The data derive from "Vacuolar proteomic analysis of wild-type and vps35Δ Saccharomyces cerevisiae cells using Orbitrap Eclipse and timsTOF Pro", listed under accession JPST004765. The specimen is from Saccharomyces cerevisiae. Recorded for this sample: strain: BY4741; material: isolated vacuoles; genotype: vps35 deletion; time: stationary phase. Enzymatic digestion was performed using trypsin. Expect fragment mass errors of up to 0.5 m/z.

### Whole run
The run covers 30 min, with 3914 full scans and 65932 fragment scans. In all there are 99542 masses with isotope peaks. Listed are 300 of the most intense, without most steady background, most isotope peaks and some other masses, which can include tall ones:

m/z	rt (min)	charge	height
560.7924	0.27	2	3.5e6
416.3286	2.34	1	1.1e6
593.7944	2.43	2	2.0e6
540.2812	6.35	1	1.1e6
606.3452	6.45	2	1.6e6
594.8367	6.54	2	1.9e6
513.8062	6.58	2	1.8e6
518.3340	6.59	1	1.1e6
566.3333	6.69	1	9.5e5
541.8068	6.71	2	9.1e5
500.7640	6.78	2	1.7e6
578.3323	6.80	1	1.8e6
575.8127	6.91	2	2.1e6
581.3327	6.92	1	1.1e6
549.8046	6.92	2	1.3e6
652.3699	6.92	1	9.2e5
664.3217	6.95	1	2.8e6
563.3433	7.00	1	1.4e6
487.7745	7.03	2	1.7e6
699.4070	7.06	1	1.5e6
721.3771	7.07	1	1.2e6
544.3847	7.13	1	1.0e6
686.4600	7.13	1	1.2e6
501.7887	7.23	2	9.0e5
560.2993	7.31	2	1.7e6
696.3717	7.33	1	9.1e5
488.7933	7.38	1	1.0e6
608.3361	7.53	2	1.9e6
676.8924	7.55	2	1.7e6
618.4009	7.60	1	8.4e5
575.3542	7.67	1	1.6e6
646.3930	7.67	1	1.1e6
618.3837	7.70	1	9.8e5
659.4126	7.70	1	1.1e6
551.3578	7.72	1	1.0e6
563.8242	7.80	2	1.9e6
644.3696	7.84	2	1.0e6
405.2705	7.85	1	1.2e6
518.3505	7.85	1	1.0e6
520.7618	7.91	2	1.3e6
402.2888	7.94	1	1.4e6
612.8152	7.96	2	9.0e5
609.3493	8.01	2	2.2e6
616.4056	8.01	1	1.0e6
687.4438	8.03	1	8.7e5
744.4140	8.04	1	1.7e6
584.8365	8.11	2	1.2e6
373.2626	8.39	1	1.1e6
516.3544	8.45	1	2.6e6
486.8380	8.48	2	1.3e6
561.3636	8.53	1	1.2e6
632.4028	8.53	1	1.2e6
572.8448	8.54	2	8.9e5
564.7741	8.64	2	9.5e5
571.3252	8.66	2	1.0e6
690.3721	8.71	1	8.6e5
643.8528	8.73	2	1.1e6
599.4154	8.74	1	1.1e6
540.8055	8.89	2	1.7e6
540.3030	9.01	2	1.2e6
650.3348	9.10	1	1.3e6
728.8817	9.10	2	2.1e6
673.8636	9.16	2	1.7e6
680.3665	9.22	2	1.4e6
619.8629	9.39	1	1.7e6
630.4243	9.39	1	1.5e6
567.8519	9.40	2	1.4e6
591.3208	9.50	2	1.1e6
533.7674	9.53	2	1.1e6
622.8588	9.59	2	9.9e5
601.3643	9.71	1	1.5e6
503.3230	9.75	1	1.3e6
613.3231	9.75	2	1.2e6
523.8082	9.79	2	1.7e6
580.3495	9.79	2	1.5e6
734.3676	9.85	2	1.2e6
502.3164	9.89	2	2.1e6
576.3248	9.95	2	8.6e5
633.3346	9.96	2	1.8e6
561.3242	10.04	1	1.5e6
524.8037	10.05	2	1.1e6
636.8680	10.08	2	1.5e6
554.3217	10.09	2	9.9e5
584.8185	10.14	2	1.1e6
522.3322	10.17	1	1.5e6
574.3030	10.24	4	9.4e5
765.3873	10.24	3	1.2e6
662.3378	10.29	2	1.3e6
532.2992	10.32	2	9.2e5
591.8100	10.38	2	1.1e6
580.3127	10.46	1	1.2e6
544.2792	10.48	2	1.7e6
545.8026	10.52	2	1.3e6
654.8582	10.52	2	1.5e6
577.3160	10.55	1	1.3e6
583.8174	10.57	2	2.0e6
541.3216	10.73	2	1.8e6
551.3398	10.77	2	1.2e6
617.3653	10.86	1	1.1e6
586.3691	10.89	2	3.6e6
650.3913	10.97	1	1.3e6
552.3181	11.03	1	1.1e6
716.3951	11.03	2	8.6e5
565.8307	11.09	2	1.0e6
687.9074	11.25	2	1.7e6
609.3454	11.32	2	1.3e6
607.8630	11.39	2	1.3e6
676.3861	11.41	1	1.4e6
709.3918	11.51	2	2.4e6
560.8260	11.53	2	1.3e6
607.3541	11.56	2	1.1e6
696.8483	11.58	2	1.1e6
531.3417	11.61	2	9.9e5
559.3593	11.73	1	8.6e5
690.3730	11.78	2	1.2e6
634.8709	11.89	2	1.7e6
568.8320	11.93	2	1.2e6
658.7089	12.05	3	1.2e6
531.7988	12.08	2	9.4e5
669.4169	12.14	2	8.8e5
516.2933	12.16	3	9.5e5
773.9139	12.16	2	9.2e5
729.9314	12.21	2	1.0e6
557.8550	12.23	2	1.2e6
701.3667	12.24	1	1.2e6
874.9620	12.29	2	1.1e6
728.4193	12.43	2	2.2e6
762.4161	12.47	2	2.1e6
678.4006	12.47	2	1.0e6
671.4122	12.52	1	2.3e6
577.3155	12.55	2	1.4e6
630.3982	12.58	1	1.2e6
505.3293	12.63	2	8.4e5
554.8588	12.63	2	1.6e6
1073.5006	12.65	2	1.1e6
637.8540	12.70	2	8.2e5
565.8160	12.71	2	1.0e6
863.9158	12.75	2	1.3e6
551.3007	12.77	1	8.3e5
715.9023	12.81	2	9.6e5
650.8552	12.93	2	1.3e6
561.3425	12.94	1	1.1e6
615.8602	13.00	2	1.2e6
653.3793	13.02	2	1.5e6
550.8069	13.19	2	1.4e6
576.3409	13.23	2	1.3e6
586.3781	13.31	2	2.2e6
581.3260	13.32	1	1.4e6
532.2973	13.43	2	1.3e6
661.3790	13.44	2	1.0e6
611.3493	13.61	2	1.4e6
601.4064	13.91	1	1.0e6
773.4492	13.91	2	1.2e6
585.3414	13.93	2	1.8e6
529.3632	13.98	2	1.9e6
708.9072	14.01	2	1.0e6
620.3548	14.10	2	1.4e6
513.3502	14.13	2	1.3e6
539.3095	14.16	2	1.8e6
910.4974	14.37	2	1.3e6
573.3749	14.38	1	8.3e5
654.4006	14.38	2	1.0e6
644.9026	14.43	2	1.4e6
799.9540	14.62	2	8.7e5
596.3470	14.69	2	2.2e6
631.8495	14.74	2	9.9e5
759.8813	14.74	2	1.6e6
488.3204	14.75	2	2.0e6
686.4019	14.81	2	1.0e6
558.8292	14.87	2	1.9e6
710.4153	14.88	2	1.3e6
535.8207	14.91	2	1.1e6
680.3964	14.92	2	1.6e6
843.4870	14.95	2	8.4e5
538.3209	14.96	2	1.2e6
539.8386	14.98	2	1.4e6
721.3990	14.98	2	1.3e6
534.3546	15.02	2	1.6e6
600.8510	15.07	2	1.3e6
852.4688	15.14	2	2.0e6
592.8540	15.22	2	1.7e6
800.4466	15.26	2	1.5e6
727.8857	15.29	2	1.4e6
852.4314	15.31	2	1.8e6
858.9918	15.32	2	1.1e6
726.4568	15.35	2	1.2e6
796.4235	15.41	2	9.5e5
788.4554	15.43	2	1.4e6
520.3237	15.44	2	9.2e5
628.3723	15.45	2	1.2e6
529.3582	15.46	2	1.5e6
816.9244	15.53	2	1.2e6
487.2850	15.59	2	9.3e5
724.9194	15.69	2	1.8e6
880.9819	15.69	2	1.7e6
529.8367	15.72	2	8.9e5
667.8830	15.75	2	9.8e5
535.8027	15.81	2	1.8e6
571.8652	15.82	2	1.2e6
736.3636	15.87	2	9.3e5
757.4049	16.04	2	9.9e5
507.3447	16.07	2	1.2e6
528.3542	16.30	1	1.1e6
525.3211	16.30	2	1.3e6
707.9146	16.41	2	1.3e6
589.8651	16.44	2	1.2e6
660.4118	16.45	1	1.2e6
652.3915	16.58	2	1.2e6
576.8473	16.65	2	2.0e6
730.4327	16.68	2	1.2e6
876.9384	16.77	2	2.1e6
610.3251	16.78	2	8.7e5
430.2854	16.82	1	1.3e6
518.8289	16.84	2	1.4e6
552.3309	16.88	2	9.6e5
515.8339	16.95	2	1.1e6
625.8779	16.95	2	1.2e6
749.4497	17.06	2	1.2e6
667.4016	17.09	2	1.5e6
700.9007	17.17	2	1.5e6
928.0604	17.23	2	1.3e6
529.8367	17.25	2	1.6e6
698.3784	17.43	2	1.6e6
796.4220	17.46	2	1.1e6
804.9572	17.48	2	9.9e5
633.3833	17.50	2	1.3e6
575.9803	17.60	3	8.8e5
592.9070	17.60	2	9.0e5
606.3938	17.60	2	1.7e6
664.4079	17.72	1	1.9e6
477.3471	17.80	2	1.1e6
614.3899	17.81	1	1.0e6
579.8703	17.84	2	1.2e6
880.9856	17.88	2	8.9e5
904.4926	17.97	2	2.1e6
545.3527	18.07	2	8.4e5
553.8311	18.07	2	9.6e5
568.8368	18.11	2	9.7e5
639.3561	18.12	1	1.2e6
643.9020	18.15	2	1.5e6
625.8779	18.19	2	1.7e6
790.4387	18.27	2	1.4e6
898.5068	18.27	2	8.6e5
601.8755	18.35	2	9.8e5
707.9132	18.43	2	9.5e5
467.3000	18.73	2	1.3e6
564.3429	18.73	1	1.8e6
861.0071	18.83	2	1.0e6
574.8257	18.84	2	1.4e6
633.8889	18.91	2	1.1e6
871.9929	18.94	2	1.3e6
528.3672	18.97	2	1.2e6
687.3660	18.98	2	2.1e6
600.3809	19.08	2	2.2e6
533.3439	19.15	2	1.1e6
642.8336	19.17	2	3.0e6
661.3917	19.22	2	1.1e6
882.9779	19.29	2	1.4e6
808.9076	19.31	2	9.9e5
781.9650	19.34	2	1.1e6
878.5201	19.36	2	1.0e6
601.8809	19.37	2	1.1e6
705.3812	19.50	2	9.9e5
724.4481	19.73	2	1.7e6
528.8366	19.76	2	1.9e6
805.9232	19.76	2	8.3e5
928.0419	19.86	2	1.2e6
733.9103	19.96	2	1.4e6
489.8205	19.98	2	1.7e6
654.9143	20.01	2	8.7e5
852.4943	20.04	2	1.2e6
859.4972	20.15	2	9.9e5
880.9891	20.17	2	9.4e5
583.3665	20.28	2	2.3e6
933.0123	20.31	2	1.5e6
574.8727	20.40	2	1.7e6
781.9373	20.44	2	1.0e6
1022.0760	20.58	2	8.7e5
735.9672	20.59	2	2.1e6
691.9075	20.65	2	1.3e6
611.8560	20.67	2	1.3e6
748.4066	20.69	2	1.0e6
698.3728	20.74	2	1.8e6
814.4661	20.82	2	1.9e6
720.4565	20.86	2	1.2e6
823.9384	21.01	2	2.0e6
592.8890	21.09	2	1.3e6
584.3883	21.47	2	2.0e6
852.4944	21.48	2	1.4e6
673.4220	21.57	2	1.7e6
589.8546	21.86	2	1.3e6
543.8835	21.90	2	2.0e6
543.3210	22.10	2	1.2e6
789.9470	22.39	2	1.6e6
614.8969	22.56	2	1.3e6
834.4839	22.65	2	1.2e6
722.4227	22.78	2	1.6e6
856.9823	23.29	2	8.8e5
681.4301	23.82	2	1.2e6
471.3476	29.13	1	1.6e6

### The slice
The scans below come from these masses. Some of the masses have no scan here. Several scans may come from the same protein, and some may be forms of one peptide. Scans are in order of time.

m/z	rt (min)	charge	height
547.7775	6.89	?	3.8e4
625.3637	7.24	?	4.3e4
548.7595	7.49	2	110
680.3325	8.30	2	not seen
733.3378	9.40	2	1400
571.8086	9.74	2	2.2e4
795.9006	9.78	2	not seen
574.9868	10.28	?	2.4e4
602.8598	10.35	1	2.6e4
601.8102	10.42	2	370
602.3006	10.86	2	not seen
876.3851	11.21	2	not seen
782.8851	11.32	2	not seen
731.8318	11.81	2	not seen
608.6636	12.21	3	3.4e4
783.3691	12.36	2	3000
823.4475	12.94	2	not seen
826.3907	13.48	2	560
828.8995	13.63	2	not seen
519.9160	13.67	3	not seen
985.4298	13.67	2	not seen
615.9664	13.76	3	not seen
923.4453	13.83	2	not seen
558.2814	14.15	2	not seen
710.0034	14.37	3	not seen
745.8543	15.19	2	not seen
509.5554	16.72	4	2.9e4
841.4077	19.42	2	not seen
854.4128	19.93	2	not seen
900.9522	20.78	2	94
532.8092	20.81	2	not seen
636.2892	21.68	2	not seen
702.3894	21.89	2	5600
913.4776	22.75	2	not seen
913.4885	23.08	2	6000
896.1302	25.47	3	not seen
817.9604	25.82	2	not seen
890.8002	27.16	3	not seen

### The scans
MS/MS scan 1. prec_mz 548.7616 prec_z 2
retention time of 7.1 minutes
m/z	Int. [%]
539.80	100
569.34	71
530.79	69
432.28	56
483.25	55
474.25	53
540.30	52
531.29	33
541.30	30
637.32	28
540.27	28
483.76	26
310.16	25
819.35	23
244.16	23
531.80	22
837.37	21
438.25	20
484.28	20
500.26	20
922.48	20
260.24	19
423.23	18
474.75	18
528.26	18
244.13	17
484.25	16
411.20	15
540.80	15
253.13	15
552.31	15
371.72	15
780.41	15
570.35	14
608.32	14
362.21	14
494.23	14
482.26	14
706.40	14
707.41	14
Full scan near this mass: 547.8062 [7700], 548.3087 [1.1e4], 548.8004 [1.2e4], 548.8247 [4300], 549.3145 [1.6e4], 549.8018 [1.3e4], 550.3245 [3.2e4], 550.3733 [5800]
Assignments: 260.24 y2, 432.28 y4, 569.34 y5, 706.40 y6, 244.16 b2, 528.26 b4, 837.37 b7, 483.25 b8(2+), 552.31 y5-17, 819.35 b7-18, 500.26 a4, 637.32 a5, 539.80 p-18(2+), 570.35 y5+i
First choice: ENFHHGDKL (prob. 99%)
Protein: Enolase 2 (ENO2, P00925) (or a close relative)

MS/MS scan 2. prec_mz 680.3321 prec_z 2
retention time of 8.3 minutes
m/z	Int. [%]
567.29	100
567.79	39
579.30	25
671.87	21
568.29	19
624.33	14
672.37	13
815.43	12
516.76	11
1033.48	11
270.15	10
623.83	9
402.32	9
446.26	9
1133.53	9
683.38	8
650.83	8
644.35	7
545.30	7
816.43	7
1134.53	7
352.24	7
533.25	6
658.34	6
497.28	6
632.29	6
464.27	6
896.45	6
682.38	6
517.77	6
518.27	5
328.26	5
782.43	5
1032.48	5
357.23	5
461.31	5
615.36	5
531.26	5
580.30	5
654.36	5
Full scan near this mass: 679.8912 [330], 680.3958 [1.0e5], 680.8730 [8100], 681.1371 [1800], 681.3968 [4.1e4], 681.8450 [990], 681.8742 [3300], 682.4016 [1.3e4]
Assignments: 464.27 y4, 579.30 y5, 815.43 y7, 1032.48 y9, 516.76 y9(2+), 1133.53 y10, 567.29 y10(2+), 623.83 y11(2+), 328.26 b3, 545.30 b5, 682.38 b6, 896.45 b8, 446.26 y4-18, 357.23 a4, 654.36 a6, 580.30 y5+i, 816.43 y7+i, 1134.53 y10+i
First choice: LITGC[Carbamidomethyl]HVDETSK (prob. 99%)
Protein: Cysteine proteinase 1, mitochondrial (LAP3, Q01532)

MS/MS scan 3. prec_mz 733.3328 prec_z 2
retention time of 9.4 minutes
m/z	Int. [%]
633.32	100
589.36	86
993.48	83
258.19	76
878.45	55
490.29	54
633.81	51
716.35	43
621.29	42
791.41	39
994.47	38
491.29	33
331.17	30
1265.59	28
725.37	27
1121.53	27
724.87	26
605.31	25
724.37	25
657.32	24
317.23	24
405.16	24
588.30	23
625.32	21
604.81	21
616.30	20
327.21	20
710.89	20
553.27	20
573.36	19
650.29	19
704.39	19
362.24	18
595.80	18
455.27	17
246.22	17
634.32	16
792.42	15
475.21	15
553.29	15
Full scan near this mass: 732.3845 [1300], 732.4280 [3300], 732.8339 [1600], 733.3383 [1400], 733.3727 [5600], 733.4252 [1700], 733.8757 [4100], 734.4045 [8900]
Assignments: 246.22 y2, 490.29 y4, 589.36 y5, 704.39 y6, 791.41 y7, 878.45 y8, 993.48 y9, 1121.53 y10, 604.81 y11(2+), 1265.59 y12, 633.32 y12(2+), 258.19 b3, 588.30 b6, 595.80 y11-18(2+), 327.21 b4-18, 455.27 b5-18, 657.32 b7-18, 317.23 a4, 724.37 p-18(2+), 792.42 y7+i, 994.47 y9+i
First choice: SIGSQDSSDVEDVK (prob. 99%)
Protein: Stationary phase protein 4 (SPG4, Q04438)

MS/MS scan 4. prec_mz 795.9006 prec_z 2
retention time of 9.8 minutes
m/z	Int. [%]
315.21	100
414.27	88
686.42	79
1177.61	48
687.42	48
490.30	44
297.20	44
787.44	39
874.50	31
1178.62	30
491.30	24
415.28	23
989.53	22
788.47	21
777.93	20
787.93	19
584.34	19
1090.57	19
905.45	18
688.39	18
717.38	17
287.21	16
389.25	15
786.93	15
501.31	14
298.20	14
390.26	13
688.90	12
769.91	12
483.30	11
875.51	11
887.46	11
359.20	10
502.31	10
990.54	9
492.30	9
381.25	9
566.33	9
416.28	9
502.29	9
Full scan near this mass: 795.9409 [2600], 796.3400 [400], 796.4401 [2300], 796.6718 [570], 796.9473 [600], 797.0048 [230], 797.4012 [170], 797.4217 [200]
Assignments: 389.25 y3, 490.30 y4, 686.42 y6, 787.44 y7, 874.50 y8, 989.53 y9, 1090.57 y10, 1177.61 y11, 315.21 b3, 414.27 b4, 501.31 b5, 717.38 b7, 905.45 b9, 297.20 b3-18, 483.30 b5-18, 584.34 b6-18, 887.46 b9-18, 287.21 a3, 786.93 p-18(2+), 415.28 b4+i, 875.51 y8+i, 990.54 y9+i, 1178.62 y11+i
First choice: NTVVSTDSTPVTNQK (prob. 99%)
Protein: Cysteine proteinase 1, mitochondrial (LAP3, Q01532)

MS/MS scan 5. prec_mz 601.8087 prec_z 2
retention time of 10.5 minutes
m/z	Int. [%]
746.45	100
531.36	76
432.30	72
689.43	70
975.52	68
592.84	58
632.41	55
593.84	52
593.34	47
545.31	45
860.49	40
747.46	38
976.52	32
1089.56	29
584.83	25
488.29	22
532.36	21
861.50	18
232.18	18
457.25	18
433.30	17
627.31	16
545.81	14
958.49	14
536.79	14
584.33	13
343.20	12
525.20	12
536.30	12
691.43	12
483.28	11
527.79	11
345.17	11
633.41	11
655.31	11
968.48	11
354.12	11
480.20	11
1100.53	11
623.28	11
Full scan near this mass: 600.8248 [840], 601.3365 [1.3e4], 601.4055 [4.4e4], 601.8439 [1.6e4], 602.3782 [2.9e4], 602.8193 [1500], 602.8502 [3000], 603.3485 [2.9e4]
Assignments: 232.18 y2, 345.17 y3, 432.30 y4, 531.36 y5, 632.41 y6, 689.43 y7, 746.45 y8, 860.49 y9, 975.52 y10, 488.29 y10(2+), 1089.56 y11, 545.31 y11(2+), 343.20 b3, 457.25 b4, 958.49 y10-17, 536.30 y11-18(2+), 655.31 b7-17, 592.84 p-18(2+), 433.30 y4+i, 532.36 y5+i, 633.41 y6+i, 747.46 y8+i, 861.50 y9+i, 976.52 y10+i
First choice: INDNGGTVSLGR (prob. 99%)
Protein: Protein phosphatase 2C homolog 4 (PTC4, P38089)

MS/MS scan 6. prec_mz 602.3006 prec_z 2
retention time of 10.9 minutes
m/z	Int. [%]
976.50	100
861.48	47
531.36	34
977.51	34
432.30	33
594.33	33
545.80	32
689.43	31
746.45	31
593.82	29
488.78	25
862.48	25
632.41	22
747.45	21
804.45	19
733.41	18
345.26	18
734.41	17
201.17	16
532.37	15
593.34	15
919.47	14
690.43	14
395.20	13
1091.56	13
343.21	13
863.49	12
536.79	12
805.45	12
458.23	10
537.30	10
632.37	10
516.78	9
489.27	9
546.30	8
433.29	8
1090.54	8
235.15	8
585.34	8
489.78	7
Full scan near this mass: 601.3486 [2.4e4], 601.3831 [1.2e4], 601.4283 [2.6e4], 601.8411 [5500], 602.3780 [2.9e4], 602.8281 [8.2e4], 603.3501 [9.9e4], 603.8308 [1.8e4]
Compared with scan 5, this peptide measures about 0.98 Da heavier. Recurring here: scan 5's y3, y4, y5, y6, y7, y8, y10(2+) and y11(2+).
Assignments: 345.26 y3, 432.30 y4, 531.36 y5, 632.41 y6, 689.43 y7, 746.45 y8, 861.48 y9, 976.50 y10, 488.78 y10(2+), 1090.54 y11, 545.80 y11(2+), 343.21 b3, 458.23 b4, 536.79 y11-18(2+), 593.34 p-18(2+), 433.29 y4+i, 532.37 y5+i, 690.43 y7+i, 862.48 y9+i, 977.51 y10+i
First choice: INDN[Deamidated]GGTVSLGR (prob. 98%)
Protein: Protein phosphatase 2C homolog 4 (PTC4, P38089)

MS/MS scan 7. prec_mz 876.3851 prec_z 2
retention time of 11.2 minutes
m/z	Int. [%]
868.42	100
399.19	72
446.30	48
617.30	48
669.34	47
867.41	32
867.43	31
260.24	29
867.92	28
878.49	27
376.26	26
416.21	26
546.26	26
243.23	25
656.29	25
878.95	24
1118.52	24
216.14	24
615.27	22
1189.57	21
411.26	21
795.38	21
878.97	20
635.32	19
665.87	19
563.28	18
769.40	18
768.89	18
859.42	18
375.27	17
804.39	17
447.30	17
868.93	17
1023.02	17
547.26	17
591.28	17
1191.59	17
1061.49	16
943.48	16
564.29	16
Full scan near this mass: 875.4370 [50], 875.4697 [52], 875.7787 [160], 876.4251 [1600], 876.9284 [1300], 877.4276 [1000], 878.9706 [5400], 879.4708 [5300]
Assignments: 260.24 y2, 375.27 y3, 446.30 y4, 1061.49 y9, 1118.52 y10, 1189.57 y11, 768.89 y14(2+), 216.14 b2, 416.21 b4, 563.28 b5, 243.23 y2-17, 399.19 b4-17, 546.26 b5-17, 617.30 b6-17, 867.41 p-18(2+), 447.30 y4+i
First choice: QSEAFAGQNEDEADLK (prob. 99%)
Protein: Protein TOM71 (TOM71, P38825)

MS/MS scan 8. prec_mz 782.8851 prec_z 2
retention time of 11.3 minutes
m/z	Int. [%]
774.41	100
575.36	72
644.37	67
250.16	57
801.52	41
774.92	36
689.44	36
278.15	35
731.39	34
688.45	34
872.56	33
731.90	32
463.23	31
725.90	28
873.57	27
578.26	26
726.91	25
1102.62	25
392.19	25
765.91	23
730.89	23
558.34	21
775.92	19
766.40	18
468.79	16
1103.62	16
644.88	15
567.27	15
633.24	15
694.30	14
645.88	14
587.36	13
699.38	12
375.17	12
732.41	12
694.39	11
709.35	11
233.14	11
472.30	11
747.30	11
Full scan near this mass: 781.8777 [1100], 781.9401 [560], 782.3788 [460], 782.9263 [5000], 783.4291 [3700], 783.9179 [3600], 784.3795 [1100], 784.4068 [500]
Assignments: 575.36 y4, 688.45 y5, 801.52 y6, 872.56 y7, 1102.62 y9, 587.36 y10(2+), 644.37 y11(2+), 725.90 y12(2+), 278.15 b2, 392.19 b3, 463.23 b4, 578.26 b5, 558.34 y4-17, 375.17 b3-17, 747.30 b7-17, 250.16 a2, 1103.62 y9+i
First choice: NYNADDALLNK[Carbamidomethyl]TR (prob. 70%)
Protein: Cysteine proteinase 1, mitochondrial (LAP3, Q01532), if the peptide is right

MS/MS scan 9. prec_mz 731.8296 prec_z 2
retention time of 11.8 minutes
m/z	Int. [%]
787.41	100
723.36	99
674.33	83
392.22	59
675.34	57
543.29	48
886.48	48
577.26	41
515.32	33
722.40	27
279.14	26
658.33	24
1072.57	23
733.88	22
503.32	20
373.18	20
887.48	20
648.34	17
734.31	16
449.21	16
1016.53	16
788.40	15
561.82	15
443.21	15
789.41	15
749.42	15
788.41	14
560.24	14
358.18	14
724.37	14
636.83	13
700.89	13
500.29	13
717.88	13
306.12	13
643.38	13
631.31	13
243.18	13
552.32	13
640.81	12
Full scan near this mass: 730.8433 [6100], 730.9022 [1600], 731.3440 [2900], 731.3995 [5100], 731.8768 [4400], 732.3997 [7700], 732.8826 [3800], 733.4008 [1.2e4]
Assignments: 543.29 y5, 674.33 y6, 787.41 y7, 886.48 y8, 577.26 b5, 789.41 b7, 560.24 b5-17, 306.12 a3, 648.34 a6, 658.33 b6-18 or y12(2+), 788.40 y7+i, 887.48 y8+i
First choice: FGENEVIMSDHGK (prob. 90%)
Protein: Transcriptional activator/repressor GIS1 (GIS1, Q03833)

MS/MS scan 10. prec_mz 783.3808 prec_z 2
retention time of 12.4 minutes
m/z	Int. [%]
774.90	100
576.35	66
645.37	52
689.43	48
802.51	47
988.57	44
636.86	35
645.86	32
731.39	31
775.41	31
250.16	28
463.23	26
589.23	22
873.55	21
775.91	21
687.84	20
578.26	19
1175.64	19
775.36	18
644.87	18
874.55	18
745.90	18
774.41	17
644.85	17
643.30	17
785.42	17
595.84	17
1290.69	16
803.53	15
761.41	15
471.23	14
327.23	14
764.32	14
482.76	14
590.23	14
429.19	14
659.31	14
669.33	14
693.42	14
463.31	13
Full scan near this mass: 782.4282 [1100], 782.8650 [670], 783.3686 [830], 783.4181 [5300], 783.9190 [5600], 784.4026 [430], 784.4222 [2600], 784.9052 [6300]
Assignments: 576.35 y4, 689.43 y5, 802.51 y6, 873.55 y7, 988.57 y8, 644.87 y11(2+), 463.23 b4, 578.26 b5, 693.42 b6, 764.32 b7, 1290.69 b11, 645.86 b11(2+), 785.42 y6-17, 250.16 a2, 774.41 p-18(2+), 775.36 p-17(2+), 803.53 y6+i
First choice: NYNADDALLNK[Carboxymethyl]TR (prob. 70%)
Protein: Cysteine proteinase 1, mitochondrial (LAP3, Q01532), if the peptide is right

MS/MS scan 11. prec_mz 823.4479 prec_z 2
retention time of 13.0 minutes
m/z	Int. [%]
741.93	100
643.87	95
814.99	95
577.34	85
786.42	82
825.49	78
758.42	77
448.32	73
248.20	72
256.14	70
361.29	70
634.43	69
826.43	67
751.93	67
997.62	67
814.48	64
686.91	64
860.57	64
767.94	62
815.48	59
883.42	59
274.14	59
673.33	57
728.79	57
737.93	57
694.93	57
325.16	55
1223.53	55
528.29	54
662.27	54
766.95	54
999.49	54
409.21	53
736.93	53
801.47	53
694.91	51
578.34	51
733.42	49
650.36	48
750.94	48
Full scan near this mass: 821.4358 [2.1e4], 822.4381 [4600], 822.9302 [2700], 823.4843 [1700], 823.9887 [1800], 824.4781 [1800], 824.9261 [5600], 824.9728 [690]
Assignments: 248.20 y2, 361.29 y3, 448.32 y4, 860.57 y7, 997.62 y8, 694.93 y11(2+), 766.95 y13(2+), 786.42 b7, 814.48 p-18(2+)
First choice: IGSEVYHNLK[Carbamidomethyl]SLTK (prob. 70%)
Protein: Enolase 2 (ENO2, P00925) (or a close relative), if the peptide is right

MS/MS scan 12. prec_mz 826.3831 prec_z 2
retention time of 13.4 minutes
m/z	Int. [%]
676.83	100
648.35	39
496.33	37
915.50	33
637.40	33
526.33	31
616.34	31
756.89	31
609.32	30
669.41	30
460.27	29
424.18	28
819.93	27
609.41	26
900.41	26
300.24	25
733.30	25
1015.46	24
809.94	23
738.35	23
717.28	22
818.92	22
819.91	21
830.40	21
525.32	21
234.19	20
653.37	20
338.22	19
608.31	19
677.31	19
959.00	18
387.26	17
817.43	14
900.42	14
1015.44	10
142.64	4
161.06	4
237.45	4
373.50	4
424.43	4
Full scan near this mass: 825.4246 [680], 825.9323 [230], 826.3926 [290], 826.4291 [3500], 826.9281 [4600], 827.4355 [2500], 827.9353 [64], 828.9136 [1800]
Assignments: 608.31 y5, 900.41 y7, 1015.46 y8, 676.83 y11(2+), 300.24 b3, 387.26 b4, 637.40 b6, 915.50 b8, 496.33 a5, 609.32 a6, 817.43 p-18(2+)
First choice: SLVSHIDYETNDMK (prob. 35%)
Protein: U3 small nucleolar RNA-associated protein 9 (UTP9, P38882), if the peptide is right

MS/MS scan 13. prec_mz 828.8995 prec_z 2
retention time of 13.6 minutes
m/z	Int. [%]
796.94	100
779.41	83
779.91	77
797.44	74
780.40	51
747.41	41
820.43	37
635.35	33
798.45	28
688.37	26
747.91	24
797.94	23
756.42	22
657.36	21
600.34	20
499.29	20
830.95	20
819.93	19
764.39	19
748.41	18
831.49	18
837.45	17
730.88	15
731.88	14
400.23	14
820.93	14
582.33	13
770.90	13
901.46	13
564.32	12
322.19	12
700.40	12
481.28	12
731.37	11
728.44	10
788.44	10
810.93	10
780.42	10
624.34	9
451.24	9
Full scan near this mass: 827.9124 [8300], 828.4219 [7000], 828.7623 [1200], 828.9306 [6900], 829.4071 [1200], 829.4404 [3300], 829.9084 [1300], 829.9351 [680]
Assignments: 322.19 y2, 451.24 y3, 564.32 y4, 635.35 y5, 764.39 y6, 901.46 y7, 730.88 y14(2+), 779.41 y15(2+), 499.29 b6, 600.34 b7, 657.36 b8, 756.42 b9, 747.41 y6-17, 481.28 b6-18, 582.33 b7-18, 728.44 a9, 819.93 p-18(2+)
First choice: VPSGASTGVHEALEM[Oxidation]R (prob. 99%)
Protein: Enolase 2 (ENO2, P00925) (or a close relative)

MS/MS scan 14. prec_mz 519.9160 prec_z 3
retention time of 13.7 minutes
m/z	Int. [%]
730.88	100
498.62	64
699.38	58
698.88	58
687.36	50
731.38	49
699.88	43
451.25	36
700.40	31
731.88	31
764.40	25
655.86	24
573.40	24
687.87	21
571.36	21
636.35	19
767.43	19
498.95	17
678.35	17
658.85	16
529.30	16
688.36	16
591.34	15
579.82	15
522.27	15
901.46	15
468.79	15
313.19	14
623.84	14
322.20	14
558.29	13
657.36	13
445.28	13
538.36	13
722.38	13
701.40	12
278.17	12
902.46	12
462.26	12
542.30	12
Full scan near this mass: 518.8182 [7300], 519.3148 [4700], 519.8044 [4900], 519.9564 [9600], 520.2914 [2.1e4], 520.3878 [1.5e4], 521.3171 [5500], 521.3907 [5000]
Against scan 13, the neutral mass is about 99.06 Da lighter. The peaks in common include scan 13's y2, y6, y7 and y14(2+). Shifted by that mass: that scan's b8 to 558.29 (b7 here), b9 to 657.36 (b8 here).
Assignments: 322.20 y2, 764.40 y6, 901.46 y7, 529.30 y9(2+), 579.82 y10(2+), 658.85 y12(2+), 687.36 y13(2+), 730.88 y14(2+), 313.19 b4, 558.29 b7, 657.36 b8, 462.26 b10(2+), 451.25 y3 or y7(2+)
First choice: PSGASTGVHEALEM[Oxidation]R (prob. 99%)
Protein: Enolase 2 (ENO2, P00925) (or a close relative)

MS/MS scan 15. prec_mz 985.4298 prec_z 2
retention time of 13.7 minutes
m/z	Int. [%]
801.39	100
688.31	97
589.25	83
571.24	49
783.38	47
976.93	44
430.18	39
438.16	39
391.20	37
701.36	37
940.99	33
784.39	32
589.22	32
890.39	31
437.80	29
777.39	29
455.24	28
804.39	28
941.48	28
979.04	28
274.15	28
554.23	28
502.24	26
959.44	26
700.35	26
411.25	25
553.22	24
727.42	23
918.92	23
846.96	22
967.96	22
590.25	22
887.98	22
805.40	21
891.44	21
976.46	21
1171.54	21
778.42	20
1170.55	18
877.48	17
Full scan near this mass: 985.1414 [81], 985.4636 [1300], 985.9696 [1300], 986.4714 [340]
Assignments: 777.39 y7, 891.44 y8, 877.48 y16(2+), 274.15 b3, 589.25 b6, 688.31 b7, 801.39 b8, 571.24 b6-18, 783.38 b8-18, 976.46 p-18(2+), 590.25 b6+i
First choice: SEGEGEVIDYNDDESLAK (prob. 99%)
Protein: Cold sensitive U2 snRNA suppressor 2 (CUS2, P53830)

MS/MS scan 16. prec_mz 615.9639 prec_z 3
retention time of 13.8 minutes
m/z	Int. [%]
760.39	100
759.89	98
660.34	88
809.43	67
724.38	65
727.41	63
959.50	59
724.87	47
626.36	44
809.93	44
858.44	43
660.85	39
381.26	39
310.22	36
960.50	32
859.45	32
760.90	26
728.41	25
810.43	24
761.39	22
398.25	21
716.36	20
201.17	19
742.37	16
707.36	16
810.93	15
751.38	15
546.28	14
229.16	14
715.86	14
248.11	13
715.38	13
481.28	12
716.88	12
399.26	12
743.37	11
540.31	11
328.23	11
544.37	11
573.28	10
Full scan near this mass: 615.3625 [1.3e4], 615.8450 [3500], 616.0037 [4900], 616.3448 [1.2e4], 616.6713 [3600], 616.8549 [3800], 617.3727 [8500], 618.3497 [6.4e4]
Assignments: 398.25 y3, 626.36 y5, 727.41 y6, 858.44 y7, 959.50 y8, 660.34 y11(2+), 724.38 y12(2+), 759.89 y13(2+), 809.43 y14(2+), 540.31 y14(3+), 573.28 y15(3+), 229.16 b2, 328.23 b3, 715.38 y12-18(2+), 310.22 b3-18, 201.17 a2, 381.26 b4-18 or y3-17, 728.41 y6+i, 960.50 y8+i
First choice: EVVAQSC[Carbamidomethyl]ITMTDLNHK (prob. 99%)
Protein: Protein EFR3 (EFR3, Q03653)

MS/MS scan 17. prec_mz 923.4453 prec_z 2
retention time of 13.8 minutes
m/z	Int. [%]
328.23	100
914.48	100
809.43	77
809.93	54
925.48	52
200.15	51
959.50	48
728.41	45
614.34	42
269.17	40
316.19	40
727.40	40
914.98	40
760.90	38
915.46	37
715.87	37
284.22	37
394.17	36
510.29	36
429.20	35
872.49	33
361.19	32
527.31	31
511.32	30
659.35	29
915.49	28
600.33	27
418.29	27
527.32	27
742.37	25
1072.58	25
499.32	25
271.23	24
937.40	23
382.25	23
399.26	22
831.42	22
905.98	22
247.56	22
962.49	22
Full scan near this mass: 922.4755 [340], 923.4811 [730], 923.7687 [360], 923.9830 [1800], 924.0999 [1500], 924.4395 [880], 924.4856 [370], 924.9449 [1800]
The same neutral mass as scan 16, in a different charge state and at about the same time. Shared peaks include scan 16's b3, y6, y8 and y14(2+).
Assignments: 284.22 y2, 511.32 y4, 727.40 y6, 959.50 y8, 1072.58 y9, 809.43 y14(2+), 328.23 b3, 399.26 b4, 527.31 b5, 614.34 b6, 382.25 b4-17, 510.29 b5-17, 499.32 a5, 914.48 p-18(2+)
First choice: EVVAQSC[Carbamidomethyl]ITMTDLNHK (prob. 99%)
Protein: Protein EFR3 (EFR3, Q03653)

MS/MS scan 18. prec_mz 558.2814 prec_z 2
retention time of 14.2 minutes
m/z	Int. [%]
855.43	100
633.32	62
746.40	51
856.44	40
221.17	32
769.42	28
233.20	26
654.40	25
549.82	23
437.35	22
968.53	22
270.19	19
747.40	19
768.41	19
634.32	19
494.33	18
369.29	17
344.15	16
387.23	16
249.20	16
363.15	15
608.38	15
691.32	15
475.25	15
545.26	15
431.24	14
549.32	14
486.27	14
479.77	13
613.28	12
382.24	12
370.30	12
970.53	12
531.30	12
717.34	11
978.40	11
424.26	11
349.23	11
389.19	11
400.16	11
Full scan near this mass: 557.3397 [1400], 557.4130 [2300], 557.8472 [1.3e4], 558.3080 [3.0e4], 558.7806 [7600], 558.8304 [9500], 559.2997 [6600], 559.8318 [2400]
Assignments: no assignments
First choice: not identified

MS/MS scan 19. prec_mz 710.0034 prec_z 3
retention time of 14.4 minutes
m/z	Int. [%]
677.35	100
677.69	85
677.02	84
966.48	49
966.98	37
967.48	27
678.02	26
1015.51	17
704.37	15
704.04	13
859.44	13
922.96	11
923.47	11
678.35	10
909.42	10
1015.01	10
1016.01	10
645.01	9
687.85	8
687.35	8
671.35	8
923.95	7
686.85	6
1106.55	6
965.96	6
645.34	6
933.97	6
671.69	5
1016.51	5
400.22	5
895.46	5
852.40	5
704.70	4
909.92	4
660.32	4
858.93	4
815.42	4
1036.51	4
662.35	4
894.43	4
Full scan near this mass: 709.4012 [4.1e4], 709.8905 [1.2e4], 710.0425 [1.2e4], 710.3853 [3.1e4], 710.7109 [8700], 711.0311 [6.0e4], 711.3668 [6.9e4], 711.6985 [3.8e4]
Compared with scan 13, the neutral mass is about 471.20 Da heavier. Moved by the same mass, divided by the ion's charge: that scan's y5 to 1106.55 (y9 here), y14(2+) to 966.48 (y18(2+) here), y15(2+) to 1015.01 (y19(2+) here).
Assignments: 662.35 y5, 1106.55 y9, 686.85 y11(2+), 815.42 y14(2+), 858.93 y15(2+), 894.43 y16(2+), 922.96 y17(2+), 966.48 y18(2+), 645.01 y18(3+), 1015.01 y19(2+), 677.35 y19(3+), 933.97 b18(2+), 645.34 y5-17, 704.37 p-18(3+)
First choice: VPSGASTGVHEALEMRDEDK (prob. 99%)
Protein: Enolase 2 (ENO2, P00925)

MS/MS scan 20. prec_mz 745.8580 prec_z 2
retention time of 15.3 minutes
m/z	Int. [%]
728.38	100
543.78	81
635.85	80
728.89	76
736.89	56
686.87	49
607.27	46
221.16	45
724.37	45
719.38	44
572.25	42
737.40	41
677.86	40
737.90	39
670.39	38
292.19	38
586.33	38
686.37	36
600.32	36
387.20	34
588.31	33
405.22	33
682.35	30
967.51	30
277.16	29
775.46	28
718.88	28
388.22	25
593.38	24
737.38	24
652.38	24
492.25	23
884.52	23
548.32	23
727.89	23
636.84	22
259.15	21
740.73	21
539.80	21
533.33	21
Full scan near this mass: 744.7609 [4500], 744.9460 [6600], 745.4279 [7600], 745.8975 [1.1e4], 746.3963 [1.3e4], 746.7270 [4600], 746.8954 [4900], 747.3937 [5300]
Assignments: 221.16 y2, 292.19 y3, 533.33 y5, 670.39 y6, 884.52 y8, 277.16 b2, 492.25 b4, 607.27 b5, 600.32 b10(2+), 635.85 b11(2+), 686.37 b12(2+), 652.38 y6-18, 259.15 b2-18, 387.20 b3-18, 405.22 b3 or y4, 543.78 y10(2+) or b9(2+), 736.89 p-18(2+)
First choice: EFQSDLTHQLATT (prob. 99%)
Protein: Cysteine proteinase 1, mitochondrial (LAP3, Q01532)

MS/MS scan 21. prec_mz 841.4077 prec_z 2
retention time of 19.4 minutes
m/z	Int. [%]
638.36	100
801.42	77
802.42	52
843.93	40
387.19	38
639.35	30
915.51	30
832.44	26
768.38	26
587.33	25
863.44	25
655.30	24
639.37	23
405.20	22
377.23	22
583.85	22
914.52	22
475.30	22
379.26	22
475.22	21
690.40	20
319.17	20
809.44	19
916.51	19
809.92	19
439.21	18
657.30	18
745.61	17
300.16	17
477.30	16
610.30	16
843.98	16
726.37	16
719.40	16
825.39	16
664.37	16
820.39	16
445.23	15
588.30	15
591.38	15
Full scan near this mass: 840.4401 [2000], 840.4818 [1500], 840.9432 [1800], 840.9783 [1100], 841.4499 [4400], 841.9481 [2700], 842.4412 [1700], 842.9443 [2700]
Assignments: 475.30 y4, 638.36 y5, 801.42 y6, 914.52 y7, 405.20 b4, 655.30 b6, 768.38 b7, 387.19 b4-18, 863.44 b8-18, 377.23 a4, 832.44 p-18(2+), 639.35 y5+i, 802.42 y6+i
First choice: SSETSYLLYYVNSR (prob. 80%)
Protein: Protein EFR3 (EFR3, Q03653), if the peptide is right

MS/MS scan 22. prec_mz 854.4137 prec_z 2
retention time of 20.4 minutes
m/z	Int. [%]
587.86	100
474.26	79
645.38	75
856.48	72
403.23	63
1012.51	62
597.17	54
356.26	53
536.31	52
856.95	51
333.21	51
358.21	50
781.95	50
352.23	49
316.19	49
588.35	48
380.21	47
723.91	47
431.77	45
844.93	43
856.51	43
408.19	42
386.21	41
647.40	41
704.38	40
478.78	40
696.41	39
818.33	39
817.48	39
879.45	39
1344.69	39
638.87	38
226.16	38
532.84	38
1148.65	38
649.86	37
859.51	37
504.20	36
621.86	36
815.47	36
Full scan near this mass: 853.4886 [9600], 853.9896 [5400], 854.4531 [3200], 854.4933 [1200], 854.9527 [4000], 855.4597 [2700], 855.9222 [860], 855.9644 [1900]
Assignments: no assignments
First choice: no peptide assigned

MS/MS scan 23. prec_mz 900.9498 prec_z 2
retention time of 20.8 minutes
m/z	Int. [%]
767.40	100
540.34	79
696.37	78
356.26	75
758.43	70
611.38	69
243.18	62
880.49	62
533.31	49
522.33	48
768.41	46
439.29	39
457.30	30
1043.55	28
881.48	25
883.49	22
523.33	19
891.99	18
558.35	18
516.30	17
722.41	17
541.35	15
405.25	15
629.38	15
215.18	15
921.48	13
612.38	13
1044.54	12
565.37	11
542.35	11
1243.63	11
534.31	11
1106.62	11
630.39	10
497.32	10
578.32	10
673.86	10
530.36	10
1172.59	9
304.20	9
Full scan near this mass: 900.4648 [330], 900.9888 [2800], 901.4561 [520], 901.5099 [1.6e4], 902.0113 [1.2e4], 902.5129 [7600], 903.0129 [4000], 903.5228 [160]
Assignments: 696.37 y5, 767.40 y6, 880.49 y7, 1043.55 y8, 1172.59 y9, 215.18 b2, 542.35 b5, 629.38 b6, 758.43 b7, 921.48 b8, 405.25 y3-18, 611.38 b6-18, 891.99 p-18(2+), 768.41 y6+i, 881.48 y7+i, 1044.54 y8+i
First choice: ITNNVSEYLAC[Carbamidomethyl]IQIY (prob. 90%)
Protein: Putative flavin carrier protein 3 (FLC3, P53121)

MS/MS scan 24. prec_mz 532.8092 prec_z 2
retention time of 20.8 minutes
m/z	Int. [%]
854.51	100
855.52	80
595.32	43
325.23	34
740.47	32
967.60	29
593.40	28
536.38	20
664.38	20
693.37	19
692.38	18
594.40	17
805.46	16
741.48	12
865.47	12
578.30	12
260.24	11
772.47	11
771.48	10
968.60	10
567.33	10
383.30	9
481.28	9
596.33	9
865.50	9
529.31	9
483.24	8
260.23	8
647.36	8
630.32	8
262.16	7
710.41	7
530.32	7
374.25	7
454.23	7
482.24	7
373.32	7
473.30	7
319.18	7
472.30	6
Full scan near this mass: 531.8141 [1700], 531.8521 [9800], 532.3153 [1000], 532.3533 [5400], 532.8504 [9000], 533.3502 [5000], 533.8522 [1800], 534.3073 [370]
Assignments: 260.24 y2, 373.32 y3, 536.38 y4, 593.40 y5, 740.47 y6, 854.51 y7, 967.60 y8, 325.23 b3, 472.30 b4, 529.31 b5, 692.38 b6, 805.46 b7, 454.23 b4-18, 664.38 a6, 741.48 y6+i, 968.60 y8+i
First choice: PINFGYLIK (prob. 99%)
Protein: Cell division control protein 73 (CDC73, Q06697)

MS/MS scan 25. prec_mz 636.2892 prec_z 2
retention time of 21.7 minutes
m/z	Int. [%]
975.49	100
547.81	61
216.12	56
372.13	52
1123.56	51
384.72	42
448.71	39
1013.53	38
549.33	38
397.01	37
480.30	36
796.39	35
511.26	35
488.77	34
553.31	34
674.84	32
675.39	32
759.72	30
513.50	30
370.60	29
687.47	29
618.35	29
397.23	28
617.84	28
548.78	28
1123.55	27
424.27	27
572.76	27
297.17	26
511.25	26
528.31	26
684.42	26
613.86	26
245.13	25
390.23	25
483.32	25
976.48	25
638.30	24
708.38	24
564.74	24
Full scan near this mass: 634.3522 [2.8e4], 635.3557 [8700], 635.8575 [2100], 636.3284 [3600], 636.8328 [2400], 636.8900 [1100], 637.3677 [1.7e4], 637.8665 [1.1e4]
Assignments: 297.17 y2, 483.32 y4, 975.49 b9, 976.48 b9+i
First choice: KPPGFFDEGFM (prob. 85%)
Protein: Putative flavin carrier protein 3 (FLC3, P53121)

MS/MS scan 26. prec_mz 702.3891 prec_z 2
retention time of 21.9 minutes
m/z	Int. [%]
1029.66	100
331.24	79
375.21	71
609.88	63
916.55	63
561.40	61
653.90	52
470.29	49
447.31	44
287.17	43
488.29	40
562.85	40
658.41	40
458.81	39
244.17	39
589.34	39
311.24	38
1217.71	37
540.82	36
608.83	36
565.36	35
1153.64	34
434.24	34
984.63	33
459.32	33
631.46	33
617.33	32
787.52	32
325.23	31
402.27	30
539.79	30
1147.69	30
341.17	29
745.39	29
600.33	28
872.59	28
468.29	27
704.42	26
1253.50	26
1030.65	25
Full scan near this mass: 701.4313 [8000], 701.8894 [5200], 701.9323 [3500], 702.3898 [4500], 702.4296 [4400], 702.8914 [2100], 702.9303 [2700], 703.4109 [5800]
Assignments: 244.17 y3, 375.21 y4, 488.29 y5, 617.33 y6, 745.39 y7, 447.31 b4, 787.52 b7, 916.55 b8, 458.81 b8(2+), 1029.66 b9, 1217.71 b11, 470.29 y5-18, 600.33 b11-18(2+) or y6-17, 1030.65 b9+i
First choice: VPIHIVQELMGPA (prob. 99%)
Protein: Transcriptional modulator WTM1 (WTM1, Q12363)

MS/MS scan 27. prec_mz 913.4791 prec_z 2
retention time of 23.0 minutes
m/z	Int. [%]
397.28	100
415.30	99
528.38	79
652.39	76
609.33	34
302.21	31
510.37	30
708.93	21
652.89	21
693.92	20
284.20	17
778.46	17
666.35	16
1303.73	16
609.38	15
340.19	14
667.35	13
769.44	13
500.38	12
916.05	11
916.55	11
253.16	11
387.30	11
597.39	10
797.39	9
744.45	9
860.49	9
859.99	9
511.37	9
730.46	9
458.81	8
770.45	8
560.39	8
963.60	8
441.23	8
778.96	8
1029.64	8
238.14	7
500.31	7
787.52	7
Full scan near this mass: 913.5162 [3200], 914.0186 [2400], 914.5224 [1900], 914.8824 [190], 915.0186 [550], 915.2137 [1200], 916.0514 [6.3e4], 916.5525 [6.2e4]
Against scan 26, this peptide measures about 422.18 Da heavier. Recurring here: scan 26's b7, b8, b8(2+) and b9. Moved by the same mass: that scan's y3 to 666.35 (y7 here), y4 to 797.39 (y8 here).
Assignments: 253.16 y2, 340.19 y3, 441.23 y4, 609.33 y6, 666.35 y7, 797.39 y8, 560.39 b5, 787.52 b7, 916.55 b8, 458.81 b8(2+), 1029.64 b9, 769.44 b7-18
First choice: VPIHIVQELMGPATSYA (prob. 99%)
Protein: Transcriptional modulator WTM1 (WTM1, Q12363)

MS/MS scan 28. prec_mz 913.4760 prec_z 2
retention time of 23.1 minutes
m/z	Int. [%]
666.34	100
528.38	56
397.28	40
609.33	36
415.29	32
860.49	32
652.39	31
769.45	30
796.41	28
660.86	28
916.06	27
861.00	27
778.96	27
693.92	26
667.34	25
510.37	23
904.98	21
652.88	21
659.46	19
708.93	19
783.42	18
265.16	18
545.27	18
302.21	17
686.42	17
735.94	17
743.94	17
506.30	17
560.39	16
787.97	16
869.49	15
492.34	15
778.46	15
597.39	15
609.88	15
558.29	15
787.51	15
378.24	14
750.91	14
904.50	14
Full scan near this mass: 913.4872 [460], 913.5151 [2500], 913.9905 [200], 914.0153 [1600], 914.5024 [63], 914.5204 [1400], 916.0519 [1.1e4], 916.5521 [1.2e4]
The same precursor as scan 27 and at about the same time. Shared peaks include that scan's b5, b7, y6 and y7.
Assignments: 609.33 y6, 666.34 y7, 560.39 b5, 659.46 b6, 787.51 b7, 769.45 b7-18, 904.50 p-18(2+), 667.34 y7+i
First choice: VPIHIVQELMGPATSYA (prob. 75%)
Protein: Transcriptional modulator WTM1 (WTM1, Q12363), if the peptide is right

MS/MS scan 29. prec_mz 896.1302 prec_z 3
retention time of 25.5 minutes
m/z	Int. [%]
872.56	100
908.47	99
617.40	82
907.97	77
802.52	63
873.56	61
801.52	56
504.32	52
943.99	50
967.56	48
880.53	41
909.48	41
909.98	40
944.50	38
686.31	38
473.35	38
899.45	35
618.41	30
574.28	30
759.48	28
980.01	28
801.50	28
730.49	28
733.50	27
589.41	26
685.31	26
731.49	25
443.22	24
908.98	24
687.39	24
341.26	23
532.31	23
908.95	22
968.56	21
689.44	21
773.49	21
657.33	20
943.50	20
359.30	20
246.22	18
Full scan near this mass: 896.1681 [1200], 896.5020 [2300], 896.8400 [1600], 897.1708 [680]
Assignments: 246.22 y2, 359.30 y3, 473.35 y4, 733.50 y6, 880.53 y7, 967.56 y8, 907.97 y16(2+), 943.50 y17(2+), 341.26 b3, 504.32 b4, 617.40 b5, 730.49 b6, 801.52 b7, 872.56 b8, 686.31 b13(2+), 589.41 a5, 773.49 a7, 618.41 b5+i, 873.56 b8+i, 968.56 y8+i
First choice: LVQYLLAAPTEDGGQYSM[Oxidation]FLNLVK (prob. 99%)
Protein: Cysteine proteinase 1, mitochondrial (LAP3, Q01532)

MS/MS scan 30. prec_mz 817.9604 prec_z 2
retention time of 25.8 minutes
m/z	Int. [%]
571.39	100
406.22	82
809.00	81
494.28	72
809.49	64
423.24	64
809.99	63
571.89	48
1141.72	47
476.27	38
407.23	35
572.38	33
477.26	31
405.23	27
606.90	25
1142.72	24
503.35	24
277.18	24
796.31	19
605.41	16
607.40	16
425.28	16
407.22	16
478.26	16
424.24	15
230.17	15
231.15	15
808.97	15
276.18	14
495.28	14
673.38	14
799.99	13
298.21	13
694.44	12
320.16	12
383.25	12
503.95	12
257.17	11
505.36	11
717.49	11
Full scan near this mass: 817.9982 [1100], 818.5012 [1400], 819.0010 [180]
Assignments: 503.35 y5, 717.49 y7, 1141.72 y11, 571.39 y11(2+), 606.90 y12(2+), 276.18 b2, 423.24 b3, 494.28 b4, 405.23 b3-18, 406.22 b3-17, 476.27 b4-18, 673.38 b6-17, 809.00 p-18(2+), 407.22 b3-17+i, 424.24 b3+i, 495.28 b4+i, 1142.72 y11+i
First choice: QFFAPVIDITTLAAK (prob. 90%)
Protein: Uncharacterized oxidoreductase TDA5 (TDA5, Q06417)

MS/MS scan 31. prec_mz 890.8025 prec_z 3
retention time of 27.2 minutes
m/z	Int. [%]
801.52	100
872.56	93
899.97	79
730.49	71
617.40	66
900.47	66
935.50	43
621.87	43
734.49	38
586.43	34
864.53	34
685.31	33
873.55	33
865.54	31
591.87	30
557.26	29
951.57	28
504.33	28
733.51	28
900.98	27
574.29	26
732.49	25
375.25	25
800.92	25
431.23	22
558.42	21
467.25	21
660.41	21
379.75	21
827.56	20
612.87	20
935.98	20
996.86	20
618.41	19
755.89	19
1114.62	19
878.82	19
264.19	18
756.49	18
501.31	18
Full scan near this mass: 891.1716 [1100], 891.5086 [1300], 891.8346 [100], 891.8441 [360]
Relative to scan 29, this peptide measures about 15.98 Da lighter. Recurring here: that scan's b4, b5, b6, b7, b8 and y6. Shifted by that mass, divided by the ion's charge: scan 29's y7 to 864.53, y8 to 951.57, y16(2+) to 899.97, y17(2+) to 935.50.
Assignments: 586.43 y5, 733.51 y6, 864.53 y7, 951.57 y8, 1114.62 y9, 621.87 y10(2+), 800.92 y14(2+), 899.97 y16(2+), 935.50 y17(2+), 504.33 b4, 617.40 b5, 730.49 b6, 801.52 b7, 872.56 b8, 618.41 b5+i, 873.55 b8+i
First choice: LVQYLLAAPTEDGGQYSMFLNLVK (prob. 99%)
Protein: Cysteine proteinase 1, mitochondrial (LAP3, Q01532)

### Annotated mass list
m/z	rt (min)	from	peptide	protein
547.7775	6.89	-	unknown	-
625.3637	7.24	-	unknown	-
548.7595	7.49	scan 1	ENFHHGDKL	ENO2 (or a close relative)
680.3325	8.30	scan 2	LITGC[Carbamidomethyl]HVDETSK	LAP3
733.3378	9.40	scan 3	SIGSQDSSDVEDVK	SPG4
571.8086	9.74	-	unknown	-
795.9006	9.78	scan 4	NTVVSTDSTPVTNQK	LAP3
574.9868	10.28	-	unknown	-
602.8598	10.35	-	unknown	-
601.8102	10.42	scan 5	INDNGGTVSLGR	PTC4
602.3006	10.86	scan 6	INDN[Deamidated]GGTVSLGR	PTC4
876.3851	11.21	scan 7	QSEAFAGQNEDEADLK	TOM71
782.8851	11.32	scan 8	NYNADDALLNK[Carbamidomethyl]TR (uncertain)	LAP3, if the peptide is right
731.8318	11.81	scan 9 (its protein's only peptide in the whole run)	FGENEVIMSDHGK	GIS1 (rests on one peptide)
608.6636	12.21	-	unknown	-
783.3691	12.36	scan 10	NYNADDALLNK[Carboxymethyl]TR (uncertain)	LAP3, if the peptide is right
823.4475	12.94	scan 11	IGSEVYHNLK[Carbamidomethyl]SLTK (uncertain)	ENO2 (or a close relative), if the peptide is right
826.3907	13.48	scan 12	SLVSHIDYETNDMK (only a guess)	UTP9, if the peptide is right
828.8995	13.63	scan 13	VPSGASTGVHEALEM[Oxidation]R	ENO2 (or a close relative)
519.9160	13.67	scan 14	PSGASTGVHEALEM[Oxidation]R	ENO2 (or a close relative)
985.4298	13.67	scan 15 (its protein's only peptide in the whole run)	SEGEGEVIDYNDDESLAK	CUS2 (rests on one peptide)
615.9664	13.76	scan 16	EVVAQSC[Carbamidomethyl]ITMTDLNHK	EFR3
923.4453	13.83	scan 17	EVVAQSC[Carbamidomethyl]ITMTDLNHK	EFR3
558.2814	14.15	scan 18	unknown	-
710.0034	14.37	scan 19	VPSGASTGVHEALEMRDEDK	ENO2
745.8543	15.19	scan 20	EFQSDLTHQLATT	LAP3
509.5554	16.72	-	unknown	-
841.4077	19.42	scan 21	SSETSYLLYYVNSR (uncertain)	EFR3, if the peptide is right
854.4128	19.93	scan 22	unknown	-
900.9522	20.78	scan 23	ITNNVSEYLAC[Carbamidomethyl]IQIY	FLC3
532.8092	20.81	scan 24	PINFGYLIK	CDC73
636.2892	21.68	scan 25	KPPGFFDEGFM	FLC3
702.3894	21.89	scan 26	VPIHIVQELMGPA	WTM1
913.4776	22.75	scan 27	VPIHIVQELMGPATSYA	WTM1
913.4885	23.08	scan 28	VPIHIVQELMGPATSYA (uncertain)	WTM1, if the peptide is right
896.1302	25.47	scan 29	LVQYLLAAPTEDGGQYSM[Oxidation]FLNLVK	LAP3
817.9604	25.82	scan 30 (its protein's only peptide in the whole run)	QFFAPVIDITTLAAK	TDA5 (rests on one peptide)
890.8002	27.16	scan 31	LVQYLLAAPTEDGGQYSMFLNLVK	LAP3

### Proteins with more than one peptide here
- Scans 1, 13, 14 and 19: 4 peptides of Enolase 2 (ENO2, P00925). These scans cover residues 35-54 and 429-437 of its 437 residues. 3 of the peptides could also come from a close relative. Scan 11 may belong here too.
- Scans 2, 4, 20, 29 and 31: 4 peptides of Cysteine proteinase 1, mitochondrial (LAP3, Q01532). These scans cover residues 45-57, 83-97, 159-182 and 401-412 of its 483 residues. Scans 8 and 10 may belong here too.
- Scans 23 and 25: 2 peptides of Putative flavin carrier protein 3 (FLC3, P53121). These scans cover residues 146-160 and 792-802 of its 802 residues.
- Scans 26 and 27: 2 peptides of Transcriptional modulator WTM1 (WTM1, Q12363). These scans cover residues 140-156 of its 437 residues. Scan 28 may belong here too.